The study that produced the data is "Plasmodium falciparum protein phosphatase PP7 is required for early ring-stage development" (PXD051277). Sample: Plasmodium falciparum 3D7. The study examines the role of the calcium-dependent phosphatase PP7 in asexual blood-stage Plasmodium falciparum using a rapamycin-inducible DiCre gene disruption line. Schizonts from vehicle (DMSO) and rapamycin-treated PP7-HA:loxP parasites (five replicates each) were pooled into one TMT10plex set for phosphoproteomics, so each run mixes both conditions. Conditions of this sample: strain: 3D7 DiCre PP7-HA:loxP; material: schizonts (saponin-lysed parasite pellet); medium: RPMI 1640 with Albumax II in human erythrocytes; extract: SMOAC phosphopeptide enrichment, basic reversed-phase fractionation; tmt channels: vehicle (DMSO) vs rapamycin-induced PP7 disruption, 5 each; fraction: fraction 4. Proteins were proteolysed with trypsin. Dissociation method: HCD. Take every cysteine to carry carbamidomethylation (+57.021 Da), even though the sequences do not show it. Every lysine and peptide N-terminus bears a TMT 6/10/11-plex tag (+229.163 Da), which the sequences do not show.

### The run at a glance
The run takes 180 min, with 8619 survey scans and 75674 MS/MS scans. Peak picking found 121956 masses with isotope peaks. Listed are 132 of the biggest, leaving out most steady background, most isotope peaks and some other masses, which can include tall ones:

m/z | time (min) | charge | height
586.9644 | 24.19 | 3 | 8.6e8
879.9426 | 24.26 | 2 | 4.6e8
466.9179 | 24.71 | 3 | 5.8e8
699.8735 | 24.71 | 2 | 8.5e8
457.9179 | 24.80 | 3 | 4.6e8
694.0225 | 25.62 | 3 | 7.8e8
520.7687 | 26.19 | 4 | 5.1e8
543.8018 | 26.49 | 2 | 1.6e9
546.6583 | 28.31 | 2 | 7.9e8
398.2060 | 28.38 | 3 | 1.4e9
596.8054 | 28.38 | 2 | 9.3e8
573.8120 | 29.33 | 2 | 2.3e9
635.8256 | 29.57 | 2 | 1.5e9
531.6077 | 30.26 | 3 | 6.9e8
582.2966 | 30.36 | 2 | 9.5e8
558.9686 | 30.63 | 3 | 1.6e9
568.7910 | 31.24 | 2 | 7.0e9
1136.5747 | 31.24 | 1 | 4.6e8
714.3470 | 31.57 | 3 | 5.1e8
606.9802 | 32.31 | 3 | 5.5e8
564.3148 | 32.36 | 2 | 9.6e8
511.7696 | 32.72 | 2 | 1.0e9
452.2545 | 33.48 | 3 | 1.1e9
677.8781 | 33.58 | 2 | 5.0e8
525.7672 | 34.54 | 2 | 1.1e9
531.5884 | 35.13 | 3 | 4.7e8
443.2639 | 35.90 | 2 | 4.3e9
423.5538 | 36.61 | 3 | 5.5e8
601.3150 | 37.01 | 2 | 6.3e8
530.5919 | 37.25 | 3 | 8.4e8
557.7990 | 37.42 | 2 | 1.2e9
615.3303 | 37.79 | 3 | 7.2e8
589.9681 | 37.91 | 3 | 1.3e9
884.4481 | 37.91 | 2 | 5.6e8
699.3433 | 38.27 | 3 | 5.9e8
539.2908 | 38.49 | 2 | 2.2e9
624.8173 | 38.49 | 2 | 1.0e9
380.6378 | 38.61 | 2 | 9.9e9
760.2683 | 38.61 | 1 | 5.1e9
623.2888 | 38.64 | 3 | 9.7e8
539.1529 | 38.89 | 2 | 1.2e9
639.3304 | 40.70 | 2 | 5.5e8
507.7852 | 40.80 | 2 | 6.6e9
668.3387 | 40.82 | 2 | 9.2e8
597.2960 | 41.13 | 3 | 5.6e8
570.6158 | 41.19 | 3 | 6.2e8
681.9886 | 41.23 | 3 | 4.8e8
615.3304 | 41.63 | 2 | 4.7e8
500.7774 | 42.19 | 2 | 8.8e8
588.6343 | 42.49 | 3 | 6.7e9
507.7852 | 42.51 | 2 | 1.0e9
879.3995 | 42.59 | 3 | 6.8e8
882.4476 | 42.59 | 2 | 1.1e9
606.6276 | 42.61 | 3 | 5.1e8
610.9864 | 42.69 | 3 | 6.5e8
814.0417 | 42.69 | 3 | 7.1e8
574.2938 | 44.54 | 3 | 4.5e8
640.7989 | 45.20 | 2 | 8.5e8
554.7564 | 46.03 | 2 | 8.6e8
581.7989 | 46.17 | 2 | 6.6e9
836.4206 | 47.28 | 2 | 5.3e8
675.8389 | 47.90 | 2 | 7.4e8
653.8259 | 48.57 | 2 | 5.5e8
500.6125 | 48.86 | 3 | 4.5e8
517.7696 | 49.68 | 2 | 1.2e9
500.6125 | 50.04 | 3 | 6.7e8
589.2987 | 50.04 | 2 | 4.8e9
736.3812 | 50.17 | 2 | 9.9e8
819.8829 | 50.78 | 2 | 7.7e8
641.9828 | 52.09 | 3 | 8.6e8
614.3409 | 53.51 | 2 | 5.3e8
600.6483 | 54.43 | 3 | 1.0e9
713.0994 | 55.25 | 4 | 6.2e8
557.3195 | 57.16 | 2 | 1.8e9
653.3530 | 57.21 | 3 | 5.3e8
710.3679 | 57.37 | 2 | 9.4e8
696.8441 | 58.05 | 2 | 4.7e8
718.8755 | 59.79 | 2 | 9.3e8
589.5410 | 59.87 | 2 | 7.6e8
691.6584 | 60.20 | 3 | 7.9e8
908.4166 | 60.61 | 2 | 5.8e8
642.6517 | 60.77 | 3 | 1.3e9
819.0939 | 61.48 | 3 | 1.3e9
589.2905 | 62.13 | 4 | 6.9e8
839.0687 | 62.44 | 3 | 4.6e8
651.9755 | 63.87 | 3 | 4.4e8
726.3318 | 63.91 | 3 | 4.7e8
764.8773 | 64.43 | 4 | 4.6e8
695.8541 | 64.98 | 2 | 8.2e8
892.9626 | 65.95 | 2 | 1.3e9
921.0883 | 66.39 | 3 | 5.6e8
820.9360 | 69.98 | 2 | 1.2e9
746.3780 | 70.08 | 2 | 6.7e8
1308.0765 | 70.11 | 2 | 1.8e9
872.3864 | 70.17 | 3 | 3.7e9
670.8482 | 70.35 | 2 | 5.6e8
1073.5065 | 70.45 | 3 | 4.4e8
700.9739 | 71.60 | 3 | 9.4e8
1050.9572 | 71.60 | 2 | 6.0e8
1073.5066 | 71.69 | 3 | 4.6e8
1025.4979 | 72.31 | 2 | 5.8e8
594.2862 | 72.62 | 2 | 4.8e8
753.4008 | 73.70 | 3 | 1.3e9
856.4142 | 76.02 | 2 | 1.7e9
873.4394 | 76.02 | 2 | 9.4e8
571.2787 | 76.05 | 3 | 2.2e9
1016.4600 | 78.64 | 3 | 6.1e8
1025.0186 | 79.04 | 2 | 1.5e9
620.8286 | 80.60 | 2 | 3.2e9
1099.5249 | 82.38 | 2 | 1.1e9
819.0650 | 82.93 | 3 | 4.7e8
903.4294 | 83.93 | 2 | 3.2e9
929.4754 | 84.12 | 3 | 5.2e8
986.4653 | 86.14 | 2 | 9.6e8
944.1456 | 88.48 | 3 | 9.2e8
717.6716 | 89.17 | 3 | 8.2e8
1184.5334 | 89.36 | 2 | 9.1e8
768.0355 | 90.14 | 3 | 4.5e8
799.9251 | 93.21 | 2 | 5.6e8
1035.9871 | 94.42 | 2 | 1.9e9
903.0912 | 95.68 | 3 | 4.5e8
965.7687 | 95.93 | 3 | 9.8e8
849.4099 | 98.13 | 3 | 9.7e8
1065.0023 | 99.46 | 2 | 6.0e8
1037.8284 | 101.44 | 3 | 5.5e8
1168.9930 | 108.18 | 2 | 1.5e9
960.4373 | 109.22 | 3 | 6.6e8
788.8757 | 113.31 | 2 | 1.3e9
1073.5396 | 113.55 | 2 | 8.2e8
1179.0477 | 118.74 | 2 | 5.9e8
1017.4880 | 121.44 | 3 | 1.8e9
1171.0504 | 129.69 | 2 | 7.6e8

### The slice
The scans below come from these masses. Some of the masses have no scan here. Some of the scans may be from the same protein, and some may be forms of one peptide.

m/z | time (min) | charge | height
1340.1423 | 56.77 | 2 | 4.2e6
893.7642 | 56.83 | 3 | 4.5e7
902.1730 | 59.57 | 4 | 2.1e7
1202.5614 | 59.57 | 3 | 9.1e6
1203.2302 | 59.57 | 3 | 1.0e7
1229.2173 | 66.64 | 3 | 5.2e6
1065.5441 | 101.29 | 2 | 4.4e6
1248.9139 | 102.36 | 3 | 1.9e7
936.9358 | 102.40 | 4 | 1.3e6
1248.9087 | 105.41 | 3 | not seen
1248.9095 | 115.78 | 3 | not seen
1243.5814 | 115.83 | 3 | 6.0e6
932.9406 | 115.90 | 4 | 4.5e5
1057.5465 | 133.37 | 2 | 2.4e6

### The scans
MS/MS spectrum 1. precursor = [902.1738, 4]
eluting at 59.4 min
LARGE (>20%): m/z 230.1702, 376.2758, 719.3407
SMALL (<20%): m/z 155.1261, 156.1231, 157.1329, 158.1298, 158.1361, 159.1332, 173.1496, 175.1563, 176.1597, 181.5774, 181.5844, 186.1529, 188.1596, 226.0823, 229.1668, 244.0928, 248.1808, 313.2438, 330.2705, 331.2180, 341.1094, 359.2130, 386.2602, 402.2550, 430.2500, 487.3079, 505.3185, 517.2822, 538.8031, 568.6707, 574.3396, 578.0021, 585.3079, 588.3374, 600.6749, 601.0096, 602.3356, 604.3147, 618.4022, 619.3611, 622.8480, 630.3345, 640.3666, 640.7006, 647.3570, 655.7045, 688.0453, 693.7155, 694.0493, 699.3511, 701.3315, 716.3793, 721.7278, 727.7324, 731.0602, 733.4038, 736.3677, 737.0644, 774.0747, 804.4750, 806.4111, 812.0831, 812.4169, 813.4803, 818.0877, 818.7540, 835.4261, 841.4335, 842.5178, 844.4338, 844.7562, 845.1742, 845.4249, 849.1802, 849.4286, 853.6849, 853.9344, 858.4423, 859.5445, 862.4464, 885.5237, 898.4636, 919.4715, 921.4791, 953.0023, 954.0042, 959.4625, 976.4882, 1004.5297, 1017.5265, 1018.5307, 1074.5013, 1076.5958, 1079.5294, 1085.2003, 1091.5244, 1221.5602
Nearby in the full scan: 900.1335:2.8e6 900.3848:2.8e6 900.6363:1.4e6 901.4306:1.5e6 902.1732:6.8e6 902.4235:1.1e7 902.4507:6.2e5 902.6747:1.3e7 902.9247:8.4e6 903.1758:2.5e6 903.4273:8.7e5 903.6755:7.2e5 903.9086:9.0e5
Assignment: EASSDKVS(+79.97)KES(+79.97)FNEEDNENNEK (99%)
Identified fragments: cleaved tag at 230.17, a1 at 331.22, b1 at 359.21, y1 at 376.28, a2 at 402.26, b2 at 430.25, y2-18 at 487.31, y2 at 505.32, b3 at 517.28, b6^2 at 538.80, b7^2 at 588.34, y3-17 at 602.34, b4 at 604.31, y3 at 619.36, b8-98^2 at 622.85, internal-SSDK at 647.36, b5-18 at 701.33, y4-17 at 716.38, b5 at 719.34, y4 at 733.40, y5-18 at 844.43, y5-17 at 845.42, y5 at 862.45, y6-17 at 959.46, y6 at 976.49, b6 at 1076.60, y7 at 1091.52

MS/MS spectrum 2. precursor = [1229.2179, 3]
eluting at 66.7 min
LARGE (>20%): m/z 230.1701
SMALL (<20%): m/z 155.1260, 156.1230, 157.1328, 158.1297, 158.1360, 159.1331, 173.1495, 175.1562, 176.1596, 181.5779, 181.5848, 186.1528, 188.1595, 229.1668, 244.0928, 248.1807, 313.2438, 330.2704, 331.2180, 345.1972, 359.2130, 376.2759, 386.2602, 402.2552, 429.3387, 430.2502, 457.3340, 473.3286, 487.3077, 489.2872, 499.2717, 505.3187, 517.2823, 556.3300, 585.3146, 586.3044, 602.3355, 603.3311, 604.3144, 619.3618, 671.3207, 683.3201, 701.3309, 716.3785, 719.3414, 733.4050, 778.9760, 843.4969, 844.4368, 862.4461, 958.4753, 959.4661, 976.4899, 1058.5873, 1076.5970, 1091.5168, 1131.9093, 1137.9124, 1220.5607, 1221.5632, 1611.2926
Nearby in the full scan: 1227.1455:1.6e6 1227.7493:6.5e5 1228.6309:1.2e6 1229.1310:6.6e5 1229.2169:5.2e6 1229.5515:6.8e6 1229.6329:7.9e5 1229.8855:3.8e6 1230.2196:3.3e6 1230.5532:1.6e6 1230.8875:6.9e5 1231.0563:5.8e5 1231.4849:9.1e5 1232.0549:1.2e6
Assignment: unassigned

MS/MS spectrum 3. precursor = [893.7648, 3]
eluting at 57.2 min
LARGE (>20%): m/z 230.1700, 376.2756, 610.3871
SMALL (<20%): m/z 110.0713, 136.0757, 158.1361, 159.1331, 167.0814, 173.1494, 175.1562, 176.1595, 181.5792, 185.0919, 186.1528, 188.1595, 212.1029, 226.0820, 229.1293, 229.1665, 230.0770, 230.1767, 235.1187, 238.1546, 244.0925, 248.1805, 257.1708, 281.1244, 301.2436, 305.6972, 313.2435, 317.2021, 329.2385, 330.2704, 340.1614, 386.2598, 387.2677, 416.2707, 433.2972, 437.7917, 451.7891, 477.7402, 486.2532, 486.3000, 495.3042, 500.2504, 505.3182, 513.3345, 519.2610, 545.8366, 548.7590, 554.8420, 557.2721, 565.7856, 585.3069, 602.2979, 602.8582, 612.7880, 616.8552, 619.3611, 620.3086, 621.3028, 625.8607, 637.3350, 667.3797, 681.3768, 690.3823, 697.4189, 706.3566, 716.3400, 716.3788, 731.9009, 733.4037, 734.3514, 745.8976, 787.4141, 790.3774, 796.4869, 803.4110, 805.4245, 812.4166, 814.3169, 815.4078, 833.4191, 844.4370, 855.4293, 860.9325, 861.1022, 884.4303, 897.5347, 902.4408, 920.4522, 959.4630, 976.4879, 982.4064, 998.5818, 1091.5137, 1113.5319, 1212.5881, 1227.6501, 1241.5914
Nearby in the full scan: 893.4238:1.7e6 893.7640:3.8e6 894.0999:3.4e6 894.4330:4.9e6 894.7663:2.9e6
Against scan 1, this peptide measures about 926.39 Da lighter. Shared peaks include scan 1's y1, y2, y3, y4, y6 and y7.
Assignment: VSKES(+79.97)FNEEDNENNEK (99%)
Identified fragments: cleaved tag at 230.17, a1 at 301.24, b1 at 329.24, y1 at 376.28, b3^2 at 387.27, b2 at 416.27, b4^2 at 451.79, b5-98^2 at 486.30, y2 at 505.32, b7-98^2 at 616.86, y3 at 619.36, b8-98^2 at 681.38, y4-17 at 716.38, y4 at 733.40, b9-98^2 at 745.90, b10-98^2 at 803.41, y5-18 at 844.44, precursor-98^3 at 861.10, y6-17 at 959.46, y6 at 976.49, y7 at 1091.51

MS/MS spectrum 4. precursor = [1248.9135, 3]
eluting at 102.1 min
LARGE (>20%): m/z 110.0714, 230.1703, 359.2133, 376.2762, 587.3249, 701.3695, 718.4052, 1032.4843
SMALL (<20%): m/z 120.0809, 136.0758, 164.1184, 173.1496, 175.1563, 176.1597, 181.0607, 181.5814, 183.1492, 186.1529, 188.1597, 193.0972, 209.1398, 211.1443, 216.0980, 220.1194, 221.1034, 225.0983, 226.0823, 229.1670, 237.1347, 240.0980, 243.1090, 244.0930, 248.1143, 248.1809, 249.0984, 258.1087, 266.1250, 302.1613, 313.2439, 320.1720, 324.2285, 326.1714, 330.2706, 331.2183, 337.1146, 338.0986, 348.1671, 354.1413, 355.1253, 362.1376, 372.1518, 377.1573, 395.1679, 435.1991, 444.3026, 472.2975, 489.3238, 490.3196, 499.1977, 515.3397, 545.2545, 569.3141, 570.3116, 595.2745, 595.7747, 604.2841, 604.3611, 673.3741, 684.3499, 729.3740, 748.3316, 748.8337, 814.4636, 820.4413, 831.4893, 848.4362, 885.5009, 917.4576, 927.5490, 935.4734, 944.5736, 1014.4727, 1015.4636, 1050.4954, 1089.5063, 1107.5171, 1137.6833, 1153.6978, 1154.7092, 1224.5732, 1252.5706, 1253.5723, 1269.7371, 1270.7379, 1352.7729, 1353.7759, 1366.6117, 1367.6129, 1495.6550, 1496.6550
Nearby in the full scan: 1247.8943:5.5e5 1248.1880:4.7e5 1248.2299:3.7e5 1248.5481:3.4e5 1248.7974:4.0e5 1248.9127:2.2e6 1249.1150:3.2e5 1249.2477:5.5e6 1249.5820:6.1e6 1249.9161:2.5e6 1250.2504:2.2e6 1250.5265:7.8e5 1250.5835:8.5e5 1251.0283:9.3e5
Assignment: ELDNFS(+79.97)DGYNEQNEQHVM(+15.99)DPILLNNNK (95%)
Identified fragments: imm. H at 110.07, imm. F at 120.08, imm. Y at 136.08, internal-PI-28 at 183.15, internal-HV-28 at 209.14, internal-PI at 211.14, internal-NE-28 at 216.10, internal-NE-18 at 226.08, cleaved tag at 230.17, internal-HV at 237.13, internal-EQ-18 at 240.10, internal-QN at 243.11, internal-NE at 244.09, internal-EQ at 258.11, internal-QH at 266.13, internal-PIL at 324.23, internal-DPI at 326.17, a1 at 331.22, internal-NEQ-18 at 354.14, b1 at 359.21, internal-VM(+15.99)D at 362.14, internal-NEQ at 372.15, y1 at 376.28, internal-EQH-18 at 377.16, internal-EQH at 395.17, a2 at 444.30, b2 at 472.30, y2 at 490.32, internal-HVM(+15.99)D at 499.20, b3-18 at 569.31, b3 at 587.32, y3 at 604.36, a4 at 673.37, b4 at 701.37, y4 at 718.41, y5-17 at 814.46, a5 at 820.44, y5 at 831.49, b5 at 848.44, b6-98 at 917.46, y6-17 at 927.55, y6 at 944.57, b7-98 at 1032.48, b8-98 at 1089.51, y8-17 at 1137.68, y8 at 1154.71, b9-98 at 1252.57, b9-98 isotope at 1253.57, y9 at 1269.74, y9 isotope at 1270.74, y10-64 at 1352.77, y10-64 isotope at 1353.78, b10-98 at 1366.61, b10-98 isotope at 1367.61, b11-98 at 1495.66, b11-98 isotope at 1496.66

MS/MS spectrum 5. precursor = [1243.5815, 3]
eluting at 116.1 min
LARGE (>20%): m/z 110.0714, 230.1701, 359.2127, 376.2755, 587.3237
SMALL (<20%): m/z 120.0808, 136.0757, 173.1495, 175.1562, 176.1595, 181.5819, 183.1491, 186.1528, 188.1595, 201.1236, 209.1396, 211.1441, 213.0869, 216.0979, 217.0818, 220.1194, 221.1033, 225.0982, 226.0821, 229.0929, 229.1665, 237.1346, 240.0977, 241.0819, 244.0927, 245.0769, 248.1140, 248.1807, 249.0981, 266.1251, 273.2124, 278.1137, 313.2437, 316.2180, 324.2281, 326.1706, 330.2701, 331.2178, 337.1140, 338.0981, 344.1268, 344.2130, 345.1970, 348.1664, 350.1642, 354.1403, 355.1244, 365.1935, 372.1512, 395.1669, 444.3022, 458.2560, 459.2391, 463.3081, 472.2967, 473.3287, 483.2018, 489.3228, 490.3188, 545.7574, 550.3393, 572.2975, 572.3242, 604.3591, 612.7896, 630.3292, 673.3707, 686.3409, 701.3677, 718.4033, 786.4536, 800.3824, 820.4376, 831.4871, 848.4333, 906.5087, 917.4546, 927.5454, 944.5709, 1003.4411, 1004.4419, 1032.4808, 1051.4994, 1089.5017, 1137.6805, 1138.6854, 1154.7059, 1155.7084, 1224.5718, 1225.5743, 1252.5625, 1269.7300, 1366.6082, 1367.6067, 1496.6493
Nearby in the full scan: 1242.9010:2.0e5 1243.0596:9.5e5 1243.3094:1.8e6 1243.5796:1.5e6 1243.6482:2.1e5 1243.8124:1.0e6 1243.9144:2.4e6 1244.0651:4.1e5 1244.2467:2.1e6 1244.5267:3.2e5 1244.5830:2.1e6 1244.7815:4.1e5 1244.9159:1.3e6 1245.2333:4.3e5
Against scan 4, this peptide measures about 16.00 Da lighter. The peaks in common include scan 4's y1, y2, y3, y4, y5, y6, y8 and y9.
Assignment: ELDNFS(+79.97)DGYNEQNEQHVMDPILLNNNK (99%)
Identified fragments: imm. H at 110.07, imm. F at 120.08, imm. Y at 136.08, cleaved tag at 230.17, internal-PIL at 324.23, internal-DPI at 326.17, a1 at 331.22, internal-MDP at 344.13, internal-NEQ-18 at 354.14, b1 at 359.21, internal-QHV at 365.19, internal-NEQ at 372.15, y1 at 376.28, internal-EQH at 395.17, a2 at 444.30, b2 at 472.30, internal-HVMD at 483.20, y2 at 490.32, b3 at 587.32, y3 at 604.36, a4 at 673.37, b4 at 701.37, y4 at 718.40, a5 at 820.44, y5 at 831.49, b5 at 848.43, b6-98 at 917.45, y6-17 at 927.55, y6 at 944.57, b7-98 at 1032.48, b8-98 at 1089.50, y8-17 at 1137.68, y8-17 isotope at 1138.69, y8 at 1154.71, y8 isotope at 1155.71, b9-98 at 1252.56, y9 at 1269.73, b10-98 at 1366.61, b10-98 isotope at 1367.61

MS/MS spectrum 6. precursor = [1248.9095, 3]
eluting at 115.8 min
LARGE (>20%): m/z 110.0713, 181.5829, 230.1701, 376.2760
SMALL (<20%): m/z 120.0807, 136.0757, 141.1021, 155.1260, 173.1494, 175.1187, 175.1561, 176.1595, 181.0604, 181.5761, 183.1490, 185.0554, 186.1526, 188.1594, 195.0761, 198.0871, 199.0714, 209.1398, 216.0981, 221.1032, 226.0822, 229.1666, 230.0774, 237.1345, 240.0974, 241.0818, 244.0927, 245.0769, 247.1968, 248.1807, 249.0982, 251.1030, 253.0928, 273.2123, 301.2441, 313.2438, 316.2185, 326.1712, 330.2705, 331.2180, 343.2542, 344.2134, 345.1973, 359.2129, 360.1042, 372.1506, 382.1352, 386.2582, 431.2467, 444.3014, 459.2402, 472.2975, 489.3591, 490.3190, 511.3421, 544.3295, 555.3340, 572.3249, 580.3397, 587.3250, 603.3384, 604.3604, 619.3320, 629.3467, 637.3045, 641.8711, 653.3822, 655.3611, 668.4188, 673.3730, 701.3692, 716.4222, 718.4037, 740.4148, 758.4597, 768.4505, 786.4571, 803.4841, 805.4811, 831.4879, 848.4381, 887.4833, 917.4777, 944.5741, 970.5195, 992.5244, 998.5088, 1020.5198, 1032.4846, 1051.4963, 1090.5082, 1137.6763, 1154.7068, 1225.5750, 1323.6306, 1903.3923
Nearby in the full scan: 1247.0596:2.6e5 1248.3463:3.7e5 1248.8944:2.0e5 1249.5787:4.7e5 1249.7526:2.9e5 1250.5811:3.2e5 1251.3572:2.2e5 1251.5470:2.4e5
Same precursor as scan 4, but 14 min later. The peaks in common include scan 4's b5, y1, y2, y3, y4, y5, y6 and y8.
Assignment: ELDNFS(+79.97)DGYNEQNEQHVM(+15.99)DPILLNNNK (65%); else ELDNFSDGY(+79.97)NEQNEQHVM(+15.99)DPILLNNNK (35%)
Localization is not certain.
Identified fragments, taking the likeliest candidate: imm. H at 110.07, imm. F at 120.08, imm. Y at 136.08, cleaved tag at 230.17, internal-DPI at 326.17, a1 at 331.22, b1 at 359.21, internal-NEQ at 372.15, y1 at 376.28, a2 at 444.30, b2 at 472.30, y2 at 490.32, b3 at 587.33, y3 at 604.36, a4 at 673.37, b4 at 701.37, y4 at 718.40, y5 at 831.49, b5 at 848.44, y6 at 944.57, b7-98 at 1032.48, y8-17 at 1137.68, y8 at 1154.71

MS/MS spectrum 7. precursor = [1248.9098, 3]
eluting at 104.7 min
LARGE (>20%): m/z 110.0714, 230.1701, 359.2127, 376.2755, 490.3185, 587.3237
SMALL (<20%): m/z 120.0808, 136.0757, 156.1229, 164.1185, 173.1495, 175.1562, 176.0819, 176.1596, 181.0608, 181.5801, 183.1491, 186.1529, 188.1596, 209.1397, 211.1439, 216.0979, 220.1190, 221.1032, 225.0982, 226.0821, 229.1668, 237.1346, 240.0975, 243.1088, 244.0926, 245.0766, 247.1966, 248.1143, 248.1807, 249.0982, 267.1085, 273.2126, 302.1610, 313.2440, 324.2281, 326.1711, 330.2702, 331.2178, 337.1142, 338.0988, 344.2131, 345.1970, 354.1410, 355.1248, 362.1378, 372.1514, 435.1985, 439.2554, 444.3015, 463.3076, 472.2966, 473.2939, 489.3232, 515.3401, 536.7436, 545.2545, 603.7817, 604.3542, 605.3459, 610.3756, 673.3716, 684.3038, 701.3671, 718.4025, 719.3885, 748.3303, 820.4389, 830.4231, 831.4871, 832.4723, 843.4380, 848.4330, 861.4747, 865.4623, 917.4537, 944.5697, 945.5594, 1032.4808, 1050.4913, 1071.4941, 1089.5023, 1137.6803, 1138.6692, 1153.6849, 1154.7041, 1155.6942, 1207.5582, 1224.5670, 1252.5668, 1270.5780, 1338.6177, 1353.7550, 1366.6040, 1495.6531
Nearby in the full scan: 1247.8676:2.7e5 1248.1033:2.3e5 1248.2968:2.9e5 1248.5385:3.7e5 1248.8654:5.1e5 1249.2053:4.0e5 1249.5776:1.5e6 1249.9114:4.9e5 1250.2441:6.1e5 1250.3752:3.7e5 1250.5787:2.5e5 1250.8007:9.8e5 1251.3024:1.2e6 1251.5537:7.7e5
Same precursor as scan 4, but 3 min later. Shared peaks include that scan's b4, b5, y1, y2, y4, y5, y6 and y8.
Assignment: ELDNFS(+79.97)DGYNEQNEQHVM(+15.99)DPILLNNNK (99%)
Identified fragments: imm. H at 110.07, imm. F at 120.08, imm. Y at 136.08, internal-PI-28 at 183.15, internal-HV-28 at 209.14, internal-PI at 211.14, internal-NE-28 at 216.10, internal-NE-18 at 226.08, cleaved tag at 230.17, internal-HV at 237.13, internal-QN at 243.11, internal-NE at 244.09, internal-PIL at 324.23, internal-DPI at 326.17, a1 at 331.22, internal-NEQ-18 at 354.14, b1 at 359.21, internal-VM(+15.99)D at 362.14, internal-NEQ at 372.15, y1 at 376.28, internal-DPIL at 439.26, a2 at 444.30, b2 at 472.30, y2-17 at 473.29, y2 at 490.32, b3 at 587.32, a4 at 673.37, b4 at 701.37, y4 at 718.40, a5 at 820.44, b5-18 at 830.42, y5 at 831.49, b5 at 848.43, b6-98 at 917.45, y6 at 944.57, b7-98 at 1032.48, b8-98 at 1089.50, y8-17 at 1137.68, y8 at 1154.70, b9-98 at 1252.57, b10-98 at 1366.60, b11-98 at 1495.65

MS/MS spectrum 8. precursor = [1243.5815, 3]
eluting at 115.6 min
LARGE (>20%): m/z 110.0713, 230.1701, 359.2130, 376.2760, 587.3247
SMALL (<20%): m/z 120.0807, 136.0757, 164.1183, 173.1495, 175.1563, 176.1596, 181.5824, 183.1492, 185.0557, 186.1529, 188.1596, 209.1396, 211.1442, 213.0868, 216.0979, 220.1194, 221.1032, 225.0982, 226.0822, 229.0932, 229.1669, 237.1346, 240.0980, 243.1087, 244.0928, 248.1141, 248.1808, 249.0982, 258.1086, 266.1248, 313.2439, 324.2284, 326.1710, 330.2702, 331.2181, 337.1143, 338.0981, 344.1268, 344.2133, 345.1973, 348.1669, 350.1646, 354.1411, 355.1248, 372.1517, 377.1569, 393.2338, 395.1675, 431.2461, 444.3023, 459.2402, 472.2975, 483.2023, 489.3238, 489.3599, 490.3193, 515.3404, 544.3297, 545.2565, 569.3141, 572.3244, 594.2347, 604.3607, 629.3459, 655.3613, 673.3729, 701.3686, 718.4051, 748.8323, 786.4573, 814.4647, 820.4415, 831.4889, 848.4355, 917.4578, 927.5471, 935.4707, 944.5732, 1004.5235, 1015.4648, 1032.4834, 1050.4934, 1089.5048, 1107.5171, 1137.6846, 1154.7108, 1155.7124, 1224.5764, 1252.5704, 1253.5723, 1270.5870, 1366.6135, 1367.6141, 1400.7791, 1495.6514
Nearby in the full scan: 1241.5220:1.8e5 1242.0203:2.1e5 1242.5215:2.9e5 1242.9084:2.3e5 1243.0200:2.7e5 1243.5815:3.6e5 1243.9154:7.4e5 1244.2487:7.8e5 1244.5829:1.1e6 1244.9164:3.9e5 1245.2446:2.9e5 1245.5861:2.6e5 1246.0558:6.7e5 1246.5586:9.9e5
The same precursor as scan 5. The peaks in common include scan 5's b5, y1, y2, y3, y4, y5, y6 and y8.
Assignment: ELDNFS(+79.97)DGYNEQNEQHVMDPILLNNNK (85%); else ELDNFSDGY(+79.97)NEQNEQHVMDPILLNNNK (15%)
Localization is not certain.
Identified fragments, taking the likeliest candidate: imm. H at 110.07, imm. F at 120.08, imm. Y at 136.08, internal-PI-28 at 183.15, internal-HV-28 at 209.14, internal-PI at 211.14, internal-DP at 213.09, internal-NE-28 at 216.10, internal-NE-18 at 226.08, internal-NN at 229.09, cleaved tag at 230.17, internal-HV at 237.13, internal-EQ-18 at 240.10, internal-QN at 243.11, internal-NE at 244.09, internal-EQ at 258.11, internal-QH at 266.12, internal-PIL at 324.23, internal-DPI at 326.17, a1 at 331.22, internal-MDP at 344.13, internal-NEQ-18 at 354.14, b1 at 359.21, internal-NEQ at 372.15, y1 at 376.28, internal-EQH-18 at 377.16, internal-EQH at 395.17, a2 at 444.30, b2 at 472.30, internal-HVMD at 483.20, y2 at 490.32, b3-18 at 569.31, b3 at 587.32, y3 at 604.36, a4 at 673.37, b4 at 701.37, y4 at 718.41, y5-17 at 814.46, a5 at 820.44, y5 at 831.49, b5 at 848.44, b6-98 at 917.46, y6-17 at 927.55, y6 at 944.57, y15^2 at 1004.52, b7-98 at 1032.48, b8-98 at 1089.50, y8-17 at 1137.68, y8 at 1154.71, y8 isotope at 1155.71, b9-98 at 1252.57, b9-98 isotope at 1253.57, b10-98 at 1366.61, b10-98 isotope at 1367.61, y10 at 1400.78, b11-98 at 1495.65

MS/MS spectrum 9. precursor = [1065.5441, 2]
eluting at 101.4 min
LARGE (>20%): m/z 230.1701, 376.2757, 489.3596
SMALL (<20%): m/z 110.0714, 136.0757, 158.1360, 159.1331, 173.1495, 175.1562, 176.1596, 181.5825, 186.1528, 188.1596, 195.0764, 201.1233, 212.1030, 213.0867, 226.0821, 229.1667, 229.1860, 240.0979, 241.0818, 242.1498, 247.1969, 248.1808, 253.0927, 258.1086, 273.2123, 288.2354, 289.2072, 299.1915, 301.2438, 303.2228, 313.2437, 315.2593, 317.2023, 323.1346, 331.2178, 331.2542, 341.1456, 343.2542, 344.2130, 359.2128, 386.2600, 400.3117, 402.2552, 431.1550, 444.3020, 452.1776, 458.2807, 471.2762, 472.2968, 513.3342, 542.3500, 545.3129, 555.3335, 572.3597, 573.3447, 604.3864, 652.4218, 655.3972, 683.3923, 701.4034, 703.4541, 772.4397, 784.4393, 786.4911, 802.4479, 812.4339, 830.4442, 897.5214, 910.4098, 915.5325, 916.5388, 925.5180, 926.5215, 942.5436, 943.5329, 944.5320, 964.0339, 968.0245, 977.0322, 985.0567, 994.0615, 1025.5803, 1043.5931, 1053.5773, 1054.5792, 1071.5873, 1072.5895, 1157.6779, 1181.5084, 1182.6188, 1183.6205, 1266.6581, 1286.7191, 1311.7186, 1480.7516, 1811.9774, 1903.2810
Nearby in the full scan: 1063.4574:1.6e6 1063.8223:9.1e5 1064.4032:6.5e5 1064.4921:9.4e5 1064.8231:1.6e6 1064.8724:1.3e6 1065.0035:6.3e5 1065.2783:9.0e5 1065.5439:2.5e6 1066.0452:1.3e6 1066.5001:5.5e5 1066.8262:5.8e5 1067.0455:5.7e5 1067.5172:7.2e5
Assignment: IET(+79.97)QELQEM(+15.99)VDIK (99%)
Identified fragments: cleaved tag at 230.17, a1 at 315.26, b1 at 343.25, y1 at 376.28, a2 at 444.30, b2 at 472.30, y2 at 489.36, b3-98 at 555.33, y3 at 604.39, b4-98 at 683.39, y4 at 703.45, y5-64 at 786.49, b5-98 at 812.43, b5 at 910.41, y6-64 at 915.53, y6-64 isotope at 916.54, b6-98 at 925.52, b6-98 isotope at 926.52, y7-64 at 1043.59, b7-98 at 1053.58, b8-98 at 1182.62

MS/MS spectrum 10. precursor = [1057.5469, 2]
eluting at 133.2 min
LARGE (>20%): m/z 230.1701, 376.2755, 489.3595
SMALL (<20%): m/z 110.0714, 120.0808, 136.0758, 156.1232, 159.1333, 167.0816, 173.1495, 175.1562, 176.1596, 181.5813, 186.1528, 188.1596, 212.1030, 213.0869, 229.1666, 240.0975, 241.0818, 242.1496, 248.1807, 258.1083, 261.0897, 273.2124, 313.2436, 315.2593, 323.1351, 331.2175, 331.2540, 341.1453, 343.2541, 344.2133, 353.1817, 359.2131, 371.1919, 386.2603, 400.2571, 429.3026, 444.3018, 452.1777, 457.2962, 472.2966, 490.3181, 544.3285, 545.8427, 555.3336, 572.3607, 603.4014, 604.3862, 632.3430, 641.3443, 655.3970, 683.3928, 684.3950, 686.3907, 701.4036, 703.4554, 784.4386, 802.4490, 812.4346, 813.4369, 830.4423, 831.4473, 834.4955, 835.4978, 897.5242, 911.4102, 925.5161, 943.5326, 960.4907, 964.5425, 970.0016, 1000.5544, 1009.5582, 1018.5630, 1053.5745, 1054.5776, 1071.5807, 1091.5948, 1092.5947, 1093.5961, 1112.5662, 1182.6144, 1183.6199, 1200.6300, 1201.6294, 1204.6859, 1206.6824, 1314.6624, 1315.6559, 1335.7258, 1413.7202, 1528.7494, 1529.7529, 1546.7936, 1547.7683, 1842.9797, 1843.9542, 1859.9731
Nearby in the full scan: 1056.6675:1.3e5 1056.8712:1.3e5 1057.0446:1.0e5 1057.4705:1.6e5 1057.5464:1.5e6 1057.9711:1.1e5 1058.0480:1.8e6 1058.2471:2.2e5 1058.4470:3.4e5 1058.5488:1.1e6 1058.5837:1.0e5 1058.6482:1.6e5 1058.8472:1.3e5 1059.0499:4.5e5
Compared with scan 9, this peptide measures about 15.99 Da lighter. Shared peaks include that scan's b1, b2, y1, y2, y3 and y4.
Assignment: IET(+79.97)QELQEMVDIK (99%)
Identified fragments: cleaved tag at 230.17, a1 at 315.26, b1 at 343.25, internal-QEL-18 at 353.18, internal-QEL at 371.19, y1 at 376.28, a2 at 444.30, b2 at 472.30, y2 at 489.36, b3-98 at 555.33, y3 at 604.39, b4-98 at 683.39, y4 at 703.46, b5-98 at 812.43, y5 at 834.50, b6-98 at 925.52, b7-98 at 1053.57, y7 at 1091.59, b8-98 at 1182.61, y8 at 1204.69

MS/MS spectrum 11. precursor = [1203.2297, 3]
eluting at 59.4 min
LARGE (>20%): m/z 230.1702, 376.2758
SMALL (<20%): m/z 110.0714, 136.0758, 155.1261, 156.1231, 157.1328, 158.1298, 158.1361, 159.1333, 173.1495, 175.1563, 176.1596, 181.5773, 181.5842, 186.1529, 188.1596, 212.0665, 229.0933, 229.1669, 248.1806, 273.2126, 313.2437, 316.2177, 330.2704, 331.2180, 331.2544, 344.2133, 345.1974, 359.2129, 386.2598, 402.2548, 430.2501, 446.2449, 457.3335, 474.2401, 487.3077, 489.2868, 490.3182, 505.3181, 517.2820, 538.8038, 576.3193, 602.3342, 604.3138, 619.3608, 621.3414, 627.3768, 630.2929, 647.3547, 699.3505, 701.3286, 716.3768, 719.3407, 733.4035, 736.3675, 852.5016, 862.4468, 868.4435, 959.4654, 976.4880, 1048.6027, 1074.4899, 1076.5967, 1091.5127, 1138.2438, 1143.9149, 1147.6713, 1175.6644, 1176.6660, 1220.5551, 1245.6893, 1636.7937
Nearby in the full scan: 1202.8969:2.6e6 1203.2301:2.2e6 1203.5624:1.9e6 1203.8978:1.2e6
Assignment: EASSDKVS(+79.97)KES(+79.97)FNEEDNENNEK picked at isotope +2 (98%)
Identified fragments: cleaved tag at 230.17, a1 at 331.22, b1 at 359.21, y1 at 376.28, a2 at 402.25, b2 at 430.25, y2-18 at 487.31, a3 at 489.29, y2 at 505.32, b3 at 517.28, b6^2 at 538.80, a4 at 576.32, y3-17 at 602.33, b4 at 604.31, y3 at 619.36, internal-SSDK at 647.35, b5-18 at 701.33, y4-17 at 716.38, b5 at 719.34, y4 at 733.40, y5 at 862.45, y6-17 at 959.47, y6 at 976.49, a6 at 1048.60, y7-17 at 1074.49, b6 at 1076.60, y7 at 1091.51, a7 at 1147.67, b7 at 1175.66, b7 isotope at 1176.67, y8 at 1220.56

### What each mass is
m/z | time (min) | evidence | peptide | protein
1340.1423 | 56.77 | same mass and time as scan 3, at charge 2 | VSKES(+79.97)FNEEDNENNEK | ROPE
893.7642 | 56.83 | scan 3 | VSKES(+79.97)FNEEDNENNEK | ROPE
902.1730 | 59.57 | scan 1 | EASSDKVS(+79.97)KES(+79.97)FNEEDNENNEK | ROPE
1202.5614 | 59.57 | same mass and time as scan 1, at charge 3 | EASSDKVS(+79.97)KES(+79.97)FNEEDNENNEK | ROPE
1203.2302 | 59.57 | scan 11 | EASSDKVS(+79.97)KES(+79.97)FNEEDNENNEK picked at isotope +2 | ROPE
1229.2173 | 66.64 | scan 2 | unassigned | -
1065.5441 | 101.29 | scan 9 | IET(+79.97)QELQEM(+15.99)VDIK | ROPE
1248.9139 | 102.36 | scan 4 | ELDNFS(+79.97)DGYNEQNEQHVM(+15.99)DPILLNNNK | ROPE
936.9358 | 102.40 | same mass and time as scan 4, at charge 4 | ELDNFS(+79.97)DGYNEQNEQHVM(+15.99)DPILLNNNK | ROPE
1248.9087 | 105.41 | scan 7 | ELDNFS(+79.97)DGYNEQNEQHVM(+15.99)DPILLNNNK | ROPE
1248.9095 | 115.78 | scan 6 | ELDNFS(+79.97)DGYNEQNEQHVM(+15.99)DPILLNNNK (site uncertain) | ROPE
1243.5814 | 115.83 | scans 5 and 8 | ELDNFS(+79.97)DGYNEQNEQHVMDPILLNNNK | ROPE
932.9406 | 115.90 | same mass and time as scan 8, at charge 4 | ELDNFS(+79.97)DGYNEQNEQHVMDPILLNNNK (site uncertain) | ROPE
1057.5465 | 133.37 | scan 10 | IET(+79.97)QELQEMVDIK | ROPE

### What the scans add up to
- Scans 1, 3, 4, 5, 6, 7, 8, 9, 10 and 11: 4 peptides of Repetitive organellar protein (ROPE, O96133). These scans cover residues 13-34, 485-497 and 1802-1828 of its 1979 residues.